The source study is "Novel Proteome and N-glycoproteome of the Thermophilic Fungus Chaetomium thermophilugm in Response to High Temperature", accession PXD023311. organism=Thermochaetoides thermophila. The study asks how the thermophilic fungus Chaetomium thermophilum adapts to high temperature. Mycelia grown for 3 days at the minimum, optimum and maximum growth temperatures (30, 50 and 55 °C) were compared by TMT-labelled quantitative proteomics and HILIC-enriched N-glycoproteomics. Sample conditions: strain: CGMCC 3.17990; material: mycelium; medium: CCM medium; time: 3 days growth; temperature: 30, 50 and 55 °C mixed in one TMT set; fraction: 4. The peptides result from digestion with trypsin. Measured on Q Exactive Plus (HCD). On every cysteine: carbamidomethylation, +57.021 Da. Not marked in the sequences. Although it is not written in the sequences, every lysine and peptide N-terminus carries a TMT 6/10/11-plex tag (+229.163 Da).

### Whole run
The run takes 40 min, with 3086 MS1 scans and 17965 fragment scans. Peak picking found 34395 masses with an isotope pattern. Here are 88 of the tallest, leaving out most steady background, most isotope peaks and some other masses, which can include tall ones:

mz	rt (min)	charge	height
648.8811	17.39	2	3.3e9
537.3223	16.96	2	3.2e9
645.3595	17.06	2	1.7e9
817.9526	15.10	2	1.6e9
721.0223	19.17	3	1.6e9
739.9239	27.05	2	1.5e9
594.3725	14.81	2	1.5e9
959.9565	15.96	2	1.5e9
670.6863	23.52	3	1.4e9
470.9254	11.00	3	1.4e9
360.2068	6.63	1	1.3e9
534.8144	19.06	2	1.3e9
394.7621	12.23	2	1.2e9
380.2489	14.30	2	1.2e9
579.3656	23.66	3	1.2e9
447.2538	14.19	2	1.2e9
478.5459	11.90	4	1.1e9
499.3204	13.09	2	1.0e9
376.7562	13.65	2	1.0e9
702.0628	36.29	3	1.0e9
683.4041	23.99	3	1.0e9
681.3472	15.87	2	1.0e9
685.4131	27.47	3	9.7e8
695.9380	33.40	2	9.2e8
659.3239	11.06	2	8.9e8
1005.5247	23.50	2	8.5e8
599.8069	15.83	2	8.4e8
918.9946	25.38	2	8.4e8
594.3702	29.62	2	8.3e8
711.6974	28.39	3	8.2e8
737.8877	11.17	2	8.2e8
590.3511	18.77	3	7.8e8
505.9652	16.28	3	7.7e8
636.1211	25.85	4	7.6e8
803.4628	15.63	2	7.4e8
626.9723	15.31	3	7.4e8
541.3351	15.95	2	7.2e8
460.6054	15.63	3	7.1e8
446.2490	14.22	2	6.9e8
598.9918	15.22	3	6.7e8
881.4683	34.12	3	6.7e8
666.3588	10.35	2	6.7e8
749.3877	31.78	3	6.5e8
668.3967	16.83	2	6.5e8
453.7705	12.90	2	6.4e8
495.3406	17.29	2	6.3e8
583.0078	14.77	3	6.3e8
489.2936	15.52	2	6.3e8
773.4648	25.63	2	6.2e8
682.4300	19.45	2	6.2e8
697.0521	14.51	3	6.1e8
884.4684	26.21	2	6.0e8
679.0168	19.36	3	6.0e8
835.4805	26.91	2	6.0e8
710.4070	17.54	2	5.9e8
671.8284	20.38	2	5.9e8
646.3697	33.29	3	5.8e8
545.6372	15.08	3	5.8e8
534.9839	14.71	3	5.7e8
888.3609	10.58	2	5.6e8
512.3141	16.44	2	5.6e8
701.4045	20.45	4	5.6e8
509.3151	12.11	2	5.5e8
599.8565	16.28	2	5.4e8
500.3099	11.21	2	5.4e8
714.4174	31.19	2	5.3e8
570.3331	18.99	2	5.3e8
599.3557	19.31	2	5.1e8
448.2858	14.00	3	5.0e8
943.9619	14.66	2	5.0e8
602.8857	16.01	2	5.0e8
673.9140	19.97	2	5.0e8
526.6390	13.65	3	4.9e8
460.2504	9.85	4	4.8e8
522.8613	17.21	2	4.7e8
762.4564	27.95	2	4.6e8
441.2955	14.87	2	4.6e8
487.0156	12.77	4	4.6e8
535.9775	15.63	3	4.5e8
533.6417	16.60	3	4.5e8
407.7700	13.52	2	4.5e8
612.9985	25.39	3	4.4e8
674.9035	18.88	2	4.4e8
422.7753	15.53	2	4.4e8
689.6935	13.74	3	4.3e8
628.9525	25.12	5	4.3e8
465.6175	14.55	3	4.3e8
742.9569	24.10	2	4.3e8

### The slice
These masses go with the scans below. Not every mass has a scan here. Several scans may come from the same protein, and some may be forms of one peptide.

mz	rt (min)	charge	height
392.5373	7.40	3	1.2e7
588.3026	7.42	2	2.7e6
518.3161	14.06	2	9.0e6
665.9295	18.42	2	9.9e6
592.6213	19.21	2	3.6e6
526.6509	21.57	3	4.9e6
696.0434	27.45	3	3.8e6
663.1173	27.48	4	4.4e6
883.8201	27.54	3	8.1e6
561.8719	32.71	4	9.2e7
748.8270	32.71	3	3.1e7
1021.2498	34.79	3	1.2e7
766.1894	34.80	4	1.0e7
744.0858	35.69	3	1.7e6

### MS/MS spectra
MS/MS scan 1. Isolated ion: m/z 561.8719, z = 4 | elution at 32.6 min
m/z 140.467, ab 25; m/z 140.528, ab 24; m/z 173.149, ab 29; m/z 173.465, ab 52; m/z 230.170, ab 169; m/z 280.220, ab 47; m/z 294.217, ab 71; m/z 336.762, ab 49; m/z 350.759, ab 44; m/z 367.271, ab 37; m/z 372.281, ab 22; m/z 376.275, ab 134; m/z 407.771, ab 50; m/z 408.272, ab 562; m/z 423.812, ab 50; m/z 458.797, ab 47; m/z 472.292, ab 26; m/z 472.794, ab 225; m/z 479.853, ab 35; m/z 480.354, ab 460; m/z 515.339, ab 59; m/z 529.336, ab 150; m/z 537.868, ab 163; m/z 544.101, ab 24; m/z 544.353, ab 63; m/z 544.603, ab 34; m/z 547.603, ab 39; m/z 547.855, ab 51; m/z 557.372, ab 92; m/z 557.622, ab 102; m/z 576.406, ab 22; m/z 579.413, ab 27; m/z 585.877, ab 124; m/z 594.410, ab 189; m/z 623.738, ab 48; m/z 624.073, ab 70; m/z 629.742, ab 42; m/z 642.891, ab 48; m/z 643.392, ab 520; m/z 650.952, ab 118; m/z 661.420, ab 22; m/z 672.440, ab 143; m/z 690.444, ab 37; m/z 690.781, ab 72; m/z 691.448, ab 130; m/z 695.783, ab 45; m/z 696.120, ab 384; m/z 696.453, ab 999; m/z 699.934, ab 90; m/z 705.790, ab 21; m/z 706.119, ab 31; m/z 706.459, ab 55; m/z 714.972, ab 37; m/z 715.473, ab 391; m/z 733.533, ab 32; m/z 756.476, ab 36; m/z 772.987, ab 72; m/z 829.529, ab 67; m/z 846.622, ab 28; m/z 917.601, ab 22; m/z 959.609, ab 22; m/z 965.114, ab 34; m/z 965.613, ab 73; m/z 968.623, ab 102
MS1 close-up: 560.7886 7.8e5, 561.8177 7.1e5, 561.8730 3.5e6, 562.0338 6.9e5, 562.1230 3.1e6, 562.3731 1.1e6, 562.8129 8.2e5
Proposed peptide: KLDEILDILKK, 99%
From: proline--tRNA ligase (CTHT_0036140, G0S7A3, Chaetomium thermophilum)
Peak identities:
  230.170 whole tag
  294.217 b1++
  350.759 b2++
  367.271 y2++
  376.275 y1+
  408.272 b3++
  423.812 y3++
  472.794 b4++
  480.354 y4++
  529.336 b5++
  537.868 y5++
  557.372 precursor-H2O++++
  557.622 precursor-NH3++++
  585.877 b6++
  594.410 y6++
  623.738 b10+++
  624.073 b10+++ M+1
  643.392 b7++
  650.952 y7++
  699.934 b8++
  715.473 y8++
  733.533 y2+
  756.476 b9++
  772.987 y9++
  829.529 y10++
  846.622 y3+

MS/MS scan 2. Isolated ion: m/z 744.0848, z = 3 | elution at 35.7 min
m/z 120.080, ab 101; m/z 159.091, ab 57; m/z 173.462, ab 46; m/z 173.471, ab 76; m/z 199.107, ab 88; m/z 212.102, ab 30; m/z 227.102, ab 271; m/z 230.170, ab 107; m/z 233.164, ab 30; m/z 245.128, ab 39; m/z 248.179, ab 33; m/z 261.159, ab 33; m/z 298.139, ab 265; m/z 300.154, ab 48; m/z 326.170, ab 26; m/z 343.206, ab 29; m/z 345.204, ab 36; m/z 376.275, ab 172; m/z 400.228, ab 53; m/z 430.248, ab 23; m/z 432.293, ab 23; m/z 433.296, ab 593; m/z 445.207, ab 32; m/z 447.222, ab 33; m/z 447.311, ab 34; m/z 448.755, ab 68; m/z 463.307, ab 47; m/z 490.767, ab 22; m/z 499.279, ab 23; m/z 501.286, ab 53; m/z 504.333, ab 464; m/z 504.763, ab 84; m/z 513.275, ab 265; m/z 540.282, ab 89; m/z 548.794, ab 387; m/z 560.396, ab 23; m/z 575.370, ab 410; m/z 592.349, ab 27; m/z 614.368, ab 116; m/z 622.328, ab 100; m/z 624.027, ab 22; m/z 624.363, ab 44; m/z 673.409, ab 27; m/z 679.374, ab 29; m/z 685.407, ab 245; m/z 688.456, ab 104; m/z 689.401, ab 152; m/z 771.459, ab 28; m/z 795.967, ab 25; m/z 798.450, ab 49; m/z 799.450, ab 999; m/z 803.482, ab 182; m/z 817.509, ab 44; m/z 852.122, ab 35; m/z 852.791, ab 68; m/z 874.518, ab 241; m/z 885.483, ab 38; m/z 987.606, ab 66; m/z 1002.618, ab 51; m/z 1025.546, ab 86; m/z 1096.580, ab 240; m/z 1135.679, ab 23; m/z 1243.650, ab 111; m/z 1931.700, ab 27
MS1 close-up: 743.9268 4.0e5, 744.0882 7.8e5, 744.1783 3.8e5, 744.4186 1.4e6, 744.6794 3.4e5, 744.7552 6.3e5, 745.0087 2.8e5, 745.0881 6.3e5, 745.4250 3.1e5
Proposed peptide: EAALANPEAFIADLAAGK, 99%
From: Uncharacterized protein (CTHT_0009510, G0S0C3, Chaetomium thermophilum)
Peak identities:
  120.080 imm. F
  199.107 internal PE-CO
  212.102 internal NP
  227.102 internal PE
  230.170 whole tag
  233.164 internal FI-CO
  261.159 internal FI
  298.139 internal PEA
  300.154 internal IAD
  376.275 y1+
  430.248 b2+
  433.296 y2+
  445.207 internal PEAF
  447.222 internal FIAD
  501.286 b3+
  504.333 y3+
  575.370 y4+
  614.368 b4+
  685.407 b5+
  688.456 y5+
  771.459 a6+
  799.450 b6+
  803.482 y6+
  874.518 y7+
  987.606 y8+
  1025.546 b8+
  1096.580 b9+
  1243.650 b10+

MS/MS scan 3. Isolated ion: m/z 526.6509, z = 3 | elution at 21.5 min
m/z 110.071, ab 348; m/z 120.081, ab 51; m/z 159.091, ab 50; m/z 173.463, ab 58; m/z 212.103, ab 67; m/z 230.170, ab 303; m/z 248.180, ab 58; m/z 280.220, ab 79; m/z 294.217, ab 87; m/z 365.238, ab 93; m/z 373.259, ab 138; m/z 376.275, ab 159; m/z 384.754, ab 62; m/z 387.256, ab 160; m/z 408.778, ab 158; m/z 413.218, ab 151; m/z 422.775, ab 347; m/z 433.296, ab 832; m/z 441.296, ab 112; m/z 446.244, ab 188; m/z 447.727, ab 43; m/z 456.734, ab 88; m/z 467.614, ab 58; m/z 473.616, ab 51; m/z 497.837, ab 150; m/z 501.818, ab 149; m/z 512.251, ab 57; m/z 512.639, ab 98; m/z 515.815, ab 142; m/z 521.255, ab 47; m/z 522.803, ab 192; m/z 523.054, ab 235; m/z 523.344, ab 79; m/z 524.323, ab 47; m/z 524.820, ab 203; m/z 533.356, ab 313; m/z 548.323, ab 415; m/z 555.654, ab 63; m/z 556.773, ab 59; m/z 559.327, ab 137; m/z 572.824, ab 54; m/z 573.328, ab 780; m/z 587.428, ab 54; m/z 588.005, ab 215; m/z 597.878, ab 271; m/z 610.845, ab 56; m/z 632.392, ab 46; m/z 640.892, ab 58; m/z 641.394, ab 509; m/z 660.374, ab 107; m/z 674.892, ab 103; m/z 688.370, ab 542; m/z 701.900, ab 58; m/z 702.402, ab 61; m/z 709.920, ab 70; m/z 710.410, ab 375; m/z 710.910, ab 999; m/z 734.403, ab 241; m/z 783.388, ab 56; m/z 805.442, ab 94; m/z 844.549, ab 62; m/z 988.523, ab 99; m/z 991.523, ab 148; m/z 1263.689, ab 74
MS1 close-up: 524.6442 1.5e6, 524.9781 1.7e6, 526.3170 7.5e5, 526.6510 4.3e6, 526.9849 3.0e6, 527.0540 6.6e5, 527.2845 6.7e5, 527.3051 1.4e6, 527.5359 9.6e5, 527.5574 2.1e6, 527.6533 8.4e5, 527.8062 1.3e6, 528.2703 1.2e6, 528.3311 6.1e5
Proposed peptide: KWAWN[Deamidated]GK, 99%
From: Sugar phosphate phosphatase (CTHT_0068600, G0SH40, Chaetomium thermophilum)
Peak identities:
  159.091 imm. W
  230.170 whole tag
  294.217 b1++
  376.275 y1+
  387.256 b2++
  422.775 b3++
  433.296 y2+
  515.815 b4++
  548.323 y3+
  573.328 b5++
  587.428 b1+
  734.403 y4+
  805.442 y5+
  844.549 b3+
  991.523 y6+

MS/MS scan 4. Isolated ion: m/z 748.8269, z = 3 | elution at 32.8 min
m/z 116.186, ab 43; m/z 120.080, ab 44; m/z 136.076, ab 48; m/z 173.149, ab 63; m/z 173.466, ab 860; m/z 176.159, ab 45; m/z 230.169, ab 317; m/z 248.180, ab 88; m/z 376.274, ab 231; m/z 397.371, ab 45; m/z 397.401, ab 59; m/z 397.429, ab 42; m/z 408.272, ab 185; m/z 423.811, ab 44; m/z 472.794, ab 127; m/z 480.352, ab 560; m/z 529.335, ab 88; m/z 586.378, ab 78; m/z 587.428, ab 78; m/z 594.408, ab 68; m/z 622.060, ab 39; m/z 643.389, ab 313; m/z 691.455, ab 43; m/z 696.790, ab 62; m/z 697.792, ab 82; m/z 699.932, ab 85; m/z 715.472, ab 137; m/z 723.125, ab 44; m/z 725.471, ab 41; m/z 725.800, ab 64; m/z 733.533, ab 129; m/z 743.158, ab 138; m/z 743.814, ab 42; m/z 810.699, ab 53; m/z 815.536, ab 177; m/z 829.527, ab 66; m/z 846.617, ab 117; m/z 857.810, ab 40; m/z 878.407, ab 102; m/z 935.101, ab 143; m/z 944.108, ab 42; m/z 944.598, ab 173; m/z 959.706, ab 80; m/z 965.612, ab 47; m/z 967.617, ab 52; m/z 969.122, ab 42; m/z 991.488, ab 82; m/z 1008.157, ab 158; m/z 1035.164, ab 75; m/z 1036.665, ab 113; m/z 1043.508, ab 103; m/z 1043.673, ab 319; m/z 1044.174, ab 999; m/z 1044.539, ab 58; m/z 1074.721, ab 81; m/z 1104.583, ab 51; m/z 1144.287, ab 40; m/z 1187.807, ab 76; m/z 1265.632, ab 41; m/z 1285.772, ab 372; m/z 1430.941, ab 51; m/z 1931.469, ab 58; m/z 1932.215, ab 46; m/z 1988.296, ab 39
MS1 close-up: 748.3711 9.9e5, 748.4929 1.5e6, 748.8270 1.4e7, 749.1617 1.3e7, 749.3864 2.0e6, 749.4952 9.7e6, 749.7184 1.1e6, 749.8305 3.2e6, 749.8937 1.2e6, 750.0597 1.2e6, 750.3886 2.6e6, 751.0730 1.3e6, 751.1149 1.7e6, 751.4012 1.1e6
Same neutral mass as scan 1, at another charge and at about the same time. The peaks in common include scan 1's y1+, y2+, y3+, y3++, y4++, y6++, y8++ and y10++.
Proposed peptide: KLDEILDILKK, 99%
From: proline--tRNA ligase (CTHT_0036140, G0S7A3, Chaetomium thermophilum)
Peak identities:
  230.169 whole tag
  376.274 y1+
  408.272 b3++
  423.811 y3++
  472.794 b4++
  480.352 y4++
  529.335 b5++
  587.428 b1+
  594.408 y6++
  643.389 b7++
  699.932 b8++
  715.472 y8++
  733.533 y2+
  743.158 precursor-NH3+++
  815.536 b3+
  829.527 y10++
  846.617 y3+
  935.101 b10++
  959.706 y4+
  1074.721 y5+
  1187.807 y6+
  1285.772 b7+

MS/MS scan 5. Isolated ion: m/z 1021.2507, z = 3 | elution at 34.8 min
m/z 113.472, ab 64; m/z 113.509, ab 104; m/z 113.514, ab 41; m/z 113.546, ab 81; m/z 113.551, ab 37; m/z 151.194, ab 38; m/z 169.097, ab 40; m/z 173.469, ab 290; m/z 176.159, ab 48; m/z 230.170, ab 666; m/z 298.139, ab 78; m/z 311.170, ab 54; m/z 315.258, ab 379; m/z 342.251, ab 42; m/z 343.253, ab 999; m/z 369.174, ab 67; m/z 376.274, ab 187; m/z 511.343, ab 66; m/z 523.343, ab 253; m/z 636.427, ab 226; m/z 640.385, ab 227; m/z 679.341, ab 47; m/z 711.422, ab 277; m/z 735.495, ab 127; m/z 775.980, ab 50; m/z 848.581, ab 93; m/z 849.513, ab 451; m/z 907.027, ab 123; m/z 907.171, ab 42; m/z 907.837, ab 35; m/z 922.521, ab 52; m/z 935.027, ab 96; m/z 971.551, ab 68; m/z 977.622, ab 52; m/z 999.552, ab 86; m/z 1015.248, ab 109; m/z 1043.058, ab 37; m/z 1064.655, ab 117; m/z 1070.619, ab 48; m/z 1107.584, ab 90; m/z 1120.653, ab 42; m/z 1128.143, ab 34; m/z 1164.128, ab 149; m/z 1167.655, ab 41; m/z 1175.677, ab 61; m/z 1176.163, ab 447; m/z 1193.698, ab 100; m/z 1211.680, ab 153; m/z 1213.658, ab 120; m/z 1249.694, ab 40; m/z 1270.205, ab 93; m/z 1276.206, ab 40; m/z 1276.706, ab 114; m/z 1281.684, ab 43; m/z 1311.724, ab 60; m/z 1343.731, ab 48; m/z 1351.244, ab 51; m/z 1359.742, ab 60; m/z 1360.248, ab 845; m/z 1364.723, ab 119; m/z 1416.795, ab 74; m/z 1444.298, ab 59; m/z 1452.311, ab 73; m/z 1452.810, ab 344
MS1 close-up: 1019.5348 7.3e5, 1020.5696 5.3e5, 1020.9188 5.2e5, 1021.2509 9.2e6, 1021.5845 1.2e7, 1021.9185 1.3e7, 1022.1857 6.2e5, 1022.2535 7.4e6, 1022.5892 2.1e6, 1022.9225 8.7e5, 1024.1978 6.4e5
Proposed peptide: LPAEAPNVVEDFKESELVIFK, 99%
From: Sugar phosphate phosphatase (CTHT_0068600, G0SH40, Chaetomium thermophilum)
Peak identities:
  169.097 internal PA
  230.170 whole tag
  298.139 internal PAE
  311.170 internal PNV
  315.258 a1+
  343.253 b1+
  369.174 internal PAEA
  376.274 y1+
  511.343 b3+
  523.343 y2+
  636.427 y3+
  640.385 b4+
  711.422 b5+
  735.495 y4+
  775.980 y9++
  848.581 y5+
  849.513 y10++
  907.027 y11++
  907.171 y20+++
  922.521 b7+
  935.027 b13++
  971.551 y12++
  977.622 y6+
  999.552 b14++
  1015.248 precursor-H2O+++
  1043.058 b15++
  1064.655 y7+
  1070.619 y14++
  1107.584 b16++
  1120.653 b9+
  1164.128 b17++
  1167.655 y16-NH3++
  1175.677 y8-H2O+
  1176.163 y16++
  1193.698 y8+
  1211.680 y17++
  1213.658 b18++
  1249.694 b10+
  1270.205 b19++
  1276.206 y18++
  1276.706 y18++ M+1
  1311.724 y19++
  1343.731 b20++
  1351.244 y20-H2O++
  1360.248 y20++
  1364.723 b11+

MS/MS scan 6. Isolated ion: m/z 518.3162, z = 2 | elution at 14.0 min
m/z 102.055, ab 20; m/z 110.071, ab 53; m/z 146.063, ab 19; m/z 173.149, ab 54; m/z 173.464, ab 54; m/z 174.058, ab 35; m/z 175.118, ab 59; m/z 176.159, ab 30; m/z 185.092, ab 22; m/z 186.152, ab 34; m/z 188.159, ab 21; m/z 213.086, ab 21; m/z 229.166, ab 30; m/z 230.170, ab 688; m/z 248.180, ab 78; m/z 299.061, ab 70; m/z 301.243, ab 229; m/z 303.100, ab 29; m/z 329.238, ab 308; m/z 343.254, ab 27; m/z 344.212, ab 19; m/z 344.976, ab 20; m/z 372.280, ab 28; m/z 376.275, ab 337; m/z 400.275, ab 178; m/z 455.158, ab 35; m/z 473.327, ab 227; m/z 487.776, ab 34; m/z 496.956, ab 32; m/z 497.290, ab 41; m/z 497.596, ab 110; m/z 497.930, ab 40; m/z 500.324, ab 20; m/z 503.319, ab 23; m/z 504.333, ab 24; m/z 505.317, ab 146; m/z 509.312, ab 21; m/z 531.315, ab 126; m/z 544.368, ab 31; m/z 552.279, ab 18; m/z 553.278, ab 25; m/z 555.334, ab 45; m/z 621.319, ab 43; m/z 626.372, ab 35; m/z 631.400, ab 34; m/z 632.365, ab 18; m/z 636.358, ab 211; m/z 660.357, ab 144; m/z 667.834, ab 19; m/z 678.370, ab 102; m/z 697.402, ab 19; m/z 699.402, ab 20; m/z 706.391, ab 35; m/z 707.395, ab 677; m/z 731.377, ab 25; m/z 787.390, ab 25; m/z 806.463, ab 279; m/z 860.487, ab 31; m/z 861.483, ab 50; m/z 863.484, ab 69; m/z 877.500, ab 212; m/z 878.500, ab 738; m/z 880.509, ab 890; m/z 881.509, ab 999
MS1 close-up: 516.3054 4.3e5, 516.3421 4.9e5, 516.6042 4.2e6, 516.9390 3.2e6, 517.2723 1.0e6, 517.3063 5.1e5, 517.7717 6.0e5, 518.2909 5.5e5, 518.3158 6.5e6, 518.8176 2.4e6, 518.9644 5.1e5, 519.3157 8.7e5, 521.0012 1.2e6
Proposed peptide: unknown

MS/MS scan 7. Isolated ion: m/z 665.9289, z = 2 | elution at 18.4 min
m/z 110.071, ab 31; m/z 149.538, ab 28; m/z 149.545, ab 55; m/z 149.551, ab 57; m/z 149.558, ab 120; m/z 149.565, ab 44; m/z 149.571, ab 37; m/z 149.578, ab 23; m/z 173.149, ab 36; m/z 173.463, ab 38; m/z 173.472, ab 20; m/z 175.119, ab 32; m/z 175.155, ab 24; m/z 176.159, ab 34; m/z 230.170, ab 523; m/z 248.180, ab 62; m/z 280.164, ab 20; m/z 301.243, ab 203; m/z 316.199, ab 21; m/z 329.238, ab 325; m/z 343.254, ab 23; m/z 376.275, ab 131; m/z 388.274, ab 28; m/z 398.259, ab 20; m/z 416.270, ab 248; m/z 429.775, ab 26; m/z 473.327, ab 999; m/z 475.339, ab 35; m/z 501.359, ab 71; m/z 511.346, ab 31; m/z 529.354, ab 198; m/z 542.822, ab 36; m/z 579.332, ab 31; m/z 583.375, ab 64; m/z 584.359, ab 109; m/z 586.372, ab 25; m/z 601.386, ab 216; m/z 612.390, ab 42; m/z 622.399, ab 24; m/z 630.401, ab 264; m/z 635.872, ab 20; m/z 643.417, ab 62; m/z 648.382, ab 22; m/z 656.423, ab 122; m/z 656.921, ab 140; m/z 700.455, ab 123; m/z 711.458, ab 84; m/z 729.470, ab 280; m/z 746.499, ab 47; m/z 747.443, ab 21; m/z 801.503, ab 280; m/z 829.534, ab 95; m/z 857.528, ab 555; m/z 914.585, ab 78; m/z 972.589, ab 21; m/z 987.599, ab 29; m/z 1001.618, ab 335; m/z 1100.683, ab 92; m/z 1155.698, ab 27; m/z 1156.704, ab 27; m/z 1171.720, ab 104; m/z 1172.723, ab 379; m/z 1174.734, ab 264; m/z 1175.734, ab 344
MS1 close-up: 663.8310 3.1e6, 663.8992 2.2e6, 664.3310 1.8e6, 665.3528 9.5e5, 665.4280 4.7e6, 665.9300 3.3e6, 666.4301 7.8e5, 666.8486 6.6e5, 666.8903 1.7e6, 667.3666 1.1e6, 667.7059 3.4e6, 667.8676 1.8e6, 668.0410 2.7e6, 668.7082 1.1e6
Proposed peptide: VSITVQPK via the M+1 peak, 99%
From: FAD-binding domain-containing protein (CTHT_0033290, G0S5K6, Chaetomium thermophilum)
Peak identities:
  230.170 whole tag
  301.243 a1+
  329.238 b1+
  376.275 y1+
  388.274 a2+
  398.259 b2-H2O+
  416.270 b2+
  473.327 y2+
  501.359 a3+
  511.346 b3-H2O+
  529.354 b3+
  583.375 y3-H2O+
  584.359 y3-NH3+
  601.386 y3+
  612.390 b4-H2O+
  630.401 b4+
  656.423 precursor-H2O++
  656.921 precursor-H2O++ M+1
  700.455 y4+
  711.458 b5-H2O+
  729.470 b5+
  801.503 y5+
  829.534 a6+
  857.528 b6+
  914.585 y6+
  1001.618 y7+

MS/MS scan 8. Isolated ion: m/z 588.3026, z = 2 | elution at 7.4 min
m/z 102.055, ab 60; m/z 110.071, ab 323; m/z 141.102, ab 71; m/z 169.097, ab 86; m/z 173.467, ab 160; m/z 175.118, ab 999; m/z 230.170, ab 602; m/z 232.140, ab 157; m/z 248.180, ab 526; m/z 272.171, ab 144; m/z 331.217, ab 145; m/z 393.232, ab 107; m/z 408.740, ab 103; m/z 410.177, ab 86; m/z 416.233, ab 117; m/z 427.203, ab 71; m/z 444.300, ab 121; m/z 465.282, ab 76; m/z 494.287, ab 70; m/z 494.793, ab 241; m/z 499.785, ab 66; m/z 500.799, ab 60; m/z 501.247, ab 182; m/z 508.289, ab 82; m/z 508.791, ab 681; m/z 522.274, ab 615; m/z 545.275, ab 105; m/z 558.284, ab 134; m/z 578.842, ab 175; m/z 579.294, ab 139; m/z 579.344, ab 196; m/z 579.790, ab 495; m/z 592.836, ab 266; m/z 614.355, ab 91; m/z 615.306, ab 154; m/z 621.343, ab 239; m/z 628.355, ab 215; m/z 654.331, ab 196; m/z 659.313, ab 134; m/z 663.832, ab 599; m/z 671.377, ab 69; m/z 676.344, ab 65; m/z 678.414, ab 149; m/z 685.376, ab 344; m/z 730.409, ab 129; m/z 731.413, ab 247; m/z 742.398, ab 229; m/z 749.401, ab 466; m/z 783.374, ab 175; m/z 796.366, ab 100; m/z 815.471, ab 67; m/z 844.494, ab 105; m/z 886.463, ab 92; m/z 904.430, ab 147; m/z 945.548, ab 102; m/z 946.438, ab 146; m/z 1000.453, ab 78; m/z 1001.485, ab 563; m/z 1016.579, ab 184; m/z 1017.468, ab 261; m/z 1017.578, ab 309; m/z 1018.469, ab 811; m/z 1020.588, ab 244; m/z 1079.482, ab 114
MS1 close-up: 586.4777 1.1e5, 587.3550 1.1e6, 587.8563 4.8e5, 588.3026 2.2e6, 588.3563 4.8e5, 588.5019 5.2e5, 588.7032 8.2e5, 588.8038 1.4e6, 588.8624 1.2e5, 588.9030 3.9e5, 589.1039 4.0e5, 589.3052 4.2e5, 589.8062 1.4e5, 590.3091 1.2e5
Proposed peptide: YEVQHDR, 99%
From: Sugar phosphate phosphatase (CTHT_0068600, G0SH40, Chaetomium thermophilum)
Peak identities:
  102.055 imm. E
  110.071 imm. H
  175.118 y1+
  230.170 whole tag
  393.232 b1+
  410.177 y3-NH3+
  427.203 y3+
  501.247 b6++
  522.274 b2+
  579.294 precursor-H2O++
  579.790 precursor-NH3++
  621.343 b3+
  654.331 y5+
  749.401 b4+
  783.374 y6+
  886.463 b5+
  1001.485 b6+

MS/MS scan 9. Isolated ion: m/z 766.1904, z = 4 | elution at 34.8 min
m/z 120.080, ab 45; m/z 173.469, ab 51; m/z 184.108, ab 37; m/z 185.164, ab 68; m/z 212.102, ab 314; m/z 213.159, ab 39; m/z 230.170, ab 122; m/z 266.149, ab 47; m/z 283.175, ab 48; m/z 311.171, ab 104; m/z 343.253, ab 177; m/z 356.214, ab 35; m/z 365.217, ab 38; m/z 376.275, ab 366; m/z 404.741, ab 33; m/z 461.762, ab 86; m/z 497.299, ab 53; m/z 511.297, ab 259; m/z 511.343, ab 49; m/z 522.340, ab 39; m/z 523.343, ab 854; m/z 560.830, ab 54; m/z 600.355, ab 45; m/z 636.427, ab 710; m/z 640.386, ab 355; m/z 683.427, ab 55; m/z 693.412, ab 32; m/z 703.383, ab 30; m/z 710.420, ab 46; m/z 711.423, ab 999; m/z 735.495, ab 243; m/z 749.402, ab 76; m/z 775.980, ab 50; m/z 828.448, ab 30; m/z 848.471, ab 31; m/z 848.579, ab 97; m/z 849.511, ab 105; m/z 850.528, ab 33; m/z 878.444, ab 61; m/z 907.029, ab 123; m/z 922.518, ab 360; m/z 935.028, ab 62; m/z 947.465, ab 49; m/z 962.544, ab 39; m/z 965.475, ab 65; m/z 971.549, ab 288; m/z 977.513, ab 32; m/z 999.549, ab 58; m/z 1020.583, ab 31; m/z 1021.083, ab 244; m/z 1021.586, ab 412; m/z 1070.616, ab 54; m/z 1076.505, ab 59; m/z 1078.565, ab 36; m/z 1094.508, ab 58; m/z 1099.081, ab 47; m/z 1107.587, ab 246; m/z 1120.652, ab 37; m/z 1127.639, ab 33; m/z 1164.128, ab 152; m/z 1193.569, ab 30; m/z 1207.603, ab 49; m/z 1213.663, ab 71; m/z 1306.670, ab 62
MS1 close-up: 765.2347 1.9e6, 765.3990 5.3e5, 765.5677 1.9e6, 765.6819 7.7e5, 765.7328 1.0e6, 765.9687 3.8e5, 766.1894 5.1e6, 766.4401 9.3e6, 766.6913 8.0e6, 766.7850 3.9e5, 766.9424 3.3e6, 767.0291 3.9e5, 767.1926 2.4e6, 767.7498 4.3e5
The same neutral mass as scan 5, in a different charge state and at about the same time. The peaks in common include that scan's y3+, y4+, y5+, y9++, y10++, y11++, y12++ and y14++.
Proposed peptide: LPAEAPNVVEDFKESELVIFK, 99%
From: Sugar phosphate phosphatase (CTHT_0068600, G0SH40, Chaetomium thermophilum)
Peak identities:
  120.080 imm. F
  184.108 internal PN-CO
  185.164 internal LV-CO
  212.102 internal PN
  213.159 internal LV
  230.170 whole tag
  311.171 internal PNV
  343.253 b1+
  376.275 y1+
  511.343 b3+
  523.343 y2+
  636.427 y3+
  640.386 b4+
  683.427 a5+
  693.412 b5-H2O+
  703.383 internal KESE
  711.423 b5+
  735.495 y4+
  749.402 internal EDFK
  775.980 y9++
  848.579 y5+
  849.511 y10++
  907.029 y11++
  922.518 b7+
  935.028 b13++
  962.544 y12-H2O++
  971.549 y12++
  999.549 b14++
  1021.083 y13++
  1021.586 b8+
  1070.616 y14++
  1099.081 b16-NH3++
  1107.587 b16++
  1120.652 b9+
  1127.639 y15++
  1164.128 b17++
  1213.663 b18++

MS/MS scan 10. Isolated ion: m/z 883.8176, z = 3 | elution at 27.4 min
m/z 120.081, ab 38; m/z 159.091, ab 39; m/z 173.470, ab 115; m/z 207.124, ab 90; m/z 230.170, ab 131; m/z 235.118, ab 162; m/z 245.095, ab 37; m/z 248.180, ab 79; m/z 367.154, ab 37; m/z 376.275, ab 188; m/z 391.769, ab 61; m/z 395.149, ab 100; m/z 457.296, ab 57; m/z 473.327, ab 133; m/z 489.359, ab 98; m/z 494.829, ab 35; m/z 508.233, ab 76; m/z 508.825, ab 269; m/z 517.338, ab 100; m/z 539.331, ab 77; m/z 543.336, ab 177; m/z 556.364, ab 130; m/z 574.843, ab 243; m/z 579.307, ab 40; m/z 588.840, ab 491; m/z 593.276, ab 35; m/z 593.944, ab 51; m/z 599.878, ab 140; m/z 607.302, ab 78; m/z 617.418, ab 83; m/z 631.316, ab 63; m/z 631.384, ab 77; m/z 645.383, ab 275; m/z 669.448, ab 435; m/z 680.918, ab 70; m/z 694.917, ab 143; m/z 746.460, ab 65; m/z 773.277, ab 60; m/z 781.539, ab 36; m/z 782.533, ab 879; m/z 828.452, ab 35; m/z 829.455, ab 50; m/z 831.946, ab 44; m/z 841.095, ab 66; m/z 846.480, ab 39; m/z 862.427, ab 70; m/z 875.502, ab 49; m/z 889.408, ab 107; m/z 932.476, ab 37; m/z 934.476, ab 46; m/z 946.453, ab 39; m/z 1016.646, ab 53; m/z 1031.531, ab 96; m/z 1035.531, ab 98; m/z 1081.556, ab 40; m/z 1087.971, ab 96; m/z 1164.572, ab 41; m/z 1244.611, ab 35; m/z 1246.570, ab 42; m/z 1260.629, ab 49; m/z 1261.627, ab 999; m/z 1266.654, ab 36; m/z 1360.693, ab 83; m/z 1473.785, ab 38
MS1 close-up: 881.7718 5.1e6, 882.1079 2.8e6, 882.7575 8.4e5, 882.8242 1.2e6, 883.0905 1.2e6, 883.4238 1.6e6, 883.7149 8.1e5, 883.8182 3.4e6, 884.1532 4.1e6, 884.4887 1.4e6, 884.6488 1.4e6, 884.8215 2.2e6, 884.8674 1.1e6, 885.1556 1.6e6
Proposed peptide: NLVIIPHCLVPECEEQIK, 99%
From: proline--tRNA ligase (CTHT_0036140, G0S7A3, Chaetomium thermophilum)
Peak identities:
  207.124 internal PH-CO
  230.170 whole tag
  235.118 internal PH
  376.275 y1+
  395.149 internal PHC
  457.296 b2+
  489.359 y2+
  508.233 internal IPHC
  508.825 b7++
  556.364 b3+
  588.840 b8++
  607.302 internal PHCLV
  617.418 y3+
  631.316 y8++
  645.383 b9++
  669.448 b4+
  694.917 b10++
  746.460 y4+
  773.277 internal PECEEQ
  782.533 b5+
  875.502 y5+
  1016.646 b7+
  1035.531 y6+
  1164.572 y7+
  1244.611 y8-NH3+
  1261.627 y8+
  1360.693 y9+
  1473.785 y10+

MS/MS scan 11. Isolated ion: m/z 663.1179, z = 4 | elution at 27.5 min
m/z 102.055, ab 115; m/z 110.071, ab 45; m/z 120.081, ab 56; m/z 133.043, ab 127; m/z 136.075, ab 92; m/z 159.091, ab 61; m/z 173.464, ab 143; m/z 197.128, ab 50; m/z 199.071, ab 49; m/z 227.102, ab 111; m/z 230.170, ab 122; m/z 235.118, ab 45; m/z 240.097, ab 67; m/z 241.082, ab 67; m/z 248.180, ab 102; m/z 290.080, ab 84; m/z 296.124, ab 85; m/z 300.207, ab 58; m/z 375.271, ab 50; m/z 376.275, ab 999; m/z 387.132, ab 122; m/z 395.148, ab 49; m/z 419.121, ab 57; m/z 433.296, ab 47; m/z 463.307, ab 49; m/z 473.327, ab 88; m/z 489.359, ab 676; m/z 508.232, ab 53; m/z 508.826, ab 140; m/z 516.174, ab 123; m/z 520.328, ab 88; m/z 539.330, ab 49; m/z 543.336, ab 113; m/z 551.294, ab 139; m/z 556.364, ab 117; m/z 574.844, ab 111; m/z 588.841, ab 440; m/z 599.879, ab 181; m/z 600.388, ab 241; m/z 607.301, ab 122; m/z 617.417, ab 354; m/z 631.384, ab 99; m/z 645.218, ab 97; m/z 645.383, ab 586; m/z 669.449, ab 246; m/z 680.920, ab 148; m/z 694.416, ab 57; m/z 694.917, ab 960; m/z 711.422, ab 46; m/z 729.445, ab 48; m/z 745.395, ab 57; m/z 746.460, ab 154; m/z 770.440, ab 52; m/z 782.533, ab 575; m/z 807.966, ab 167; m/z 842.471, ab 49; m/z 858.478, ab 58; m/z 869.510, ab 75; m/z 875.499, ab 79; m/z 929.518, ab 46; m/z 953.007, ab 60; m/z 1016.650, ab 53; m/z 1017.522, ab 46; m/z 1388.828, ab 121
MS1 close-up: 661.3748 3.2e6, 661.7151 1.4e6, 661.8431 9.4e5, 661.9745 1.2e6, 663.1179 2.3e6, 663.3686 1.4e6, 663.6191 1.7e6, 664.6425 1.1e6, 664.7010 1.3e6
The same neutral mass as scan 10, in a different charge state and at about the same time. Shared peaks include scan 10's b8++, b9++, b10++, y1+, y2+, y3+, y4+ and y5+.
Proposed peptide: NLVIIPHCLVPECEEQIK, 99%
From: proline--tRNA ligase (CTHT_0036140, G0S7A3, Chaetomium thermophilum)
Peak identities:
  102.055 imm. E
  110.071 imm. H
  133.043 imm. C(cam)
  197.128 internal VP
  227.102 internal PE
  230.170 whole tag
  235.118 internal PH
  290.080 internal EC
  376.275 y1+
  387.132 internal PEC
  395.148 internal PHC
  419.121 internal ECE
  489.359 y2+
  508.232 internal IPHC
  508.826 b7++
  516.174 internal PECE
  556.364 b3+
  588.841 b8++
  600.388 y3-NH3+
  607.301 internal PHCLV
  617.417 y3+
  645.218 internal PECEE
  645.383 b9++
  669.449 b4+
  694.917 b10++
  746.460 y4+
  782.533 b5+
  807.966 b12++
  858.478 y5-NH3+
  875.499 y5+
  1016.650 b7+
  1017.522 y6-H2O+
  1388.828 b10+

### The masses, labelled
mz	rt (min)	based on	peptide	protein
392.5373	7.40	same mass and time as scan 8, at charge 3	YEVQHDR	Sugar phosphate phosphatase (G0SH40)
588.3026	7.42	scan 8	YEVQHDR	Sugar phosphate phosphatase (G0SH40)
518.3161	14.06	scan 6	no label	-
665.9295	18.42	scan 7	VSITVQPK via the M+1 peak	FAD-binding domain-containing protein (G0S5K6)
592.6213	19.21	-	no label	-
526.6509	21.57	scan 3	KWAWN[Deamidated]GK	Sugar phosphate phosphatase (G0SH40)
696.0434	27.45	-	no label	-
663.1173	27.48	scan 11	NLVIIPHCLVPECEEQIK	proline--tRNA ligase (G0S7A3)
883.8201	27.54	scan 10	NLVIIPHCLVPECEEQIK	proline--tRNA ligase (G0S7A3)
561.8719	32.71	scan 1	KLDEILDILKK	proline--tRNA ligase (G0S7A3)
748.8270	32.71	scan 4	KLDEILDILKK	proline--tRNA ligase (G0S7A3)
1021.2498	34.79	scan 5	LPAEAPNVVEDFKESELVIFK	Sugar phosphate phosphatase (G0SH40)
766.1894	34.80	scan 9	LPAEAPNVVEDFKESELVIFK	Sugar phosphate phosphatase (G0SH40)
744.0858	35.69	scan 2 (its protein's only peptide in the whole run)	EAALANPEAFIADLAAGK	Uncharacterized protein (G0S0C3) (rests on one peptide)

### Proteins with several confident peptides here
- Scans 1, 4, 10 and 11: 2 peptides of proline--tRNA ligase (CTHT_0036140, G0S7A3, Chaetomium thermophilum). These scans cover residues 351-361 and 466-483 of its 546 residues.
- Scans 3, 5, 8 and 9: 3 peptides of Sugar phosphate phosphatase (CTHT_0068600, G0SH40, Chaetomium thermophilum). These scans cover residues 67-73, 368-388 and 459-465 of its 475 residues.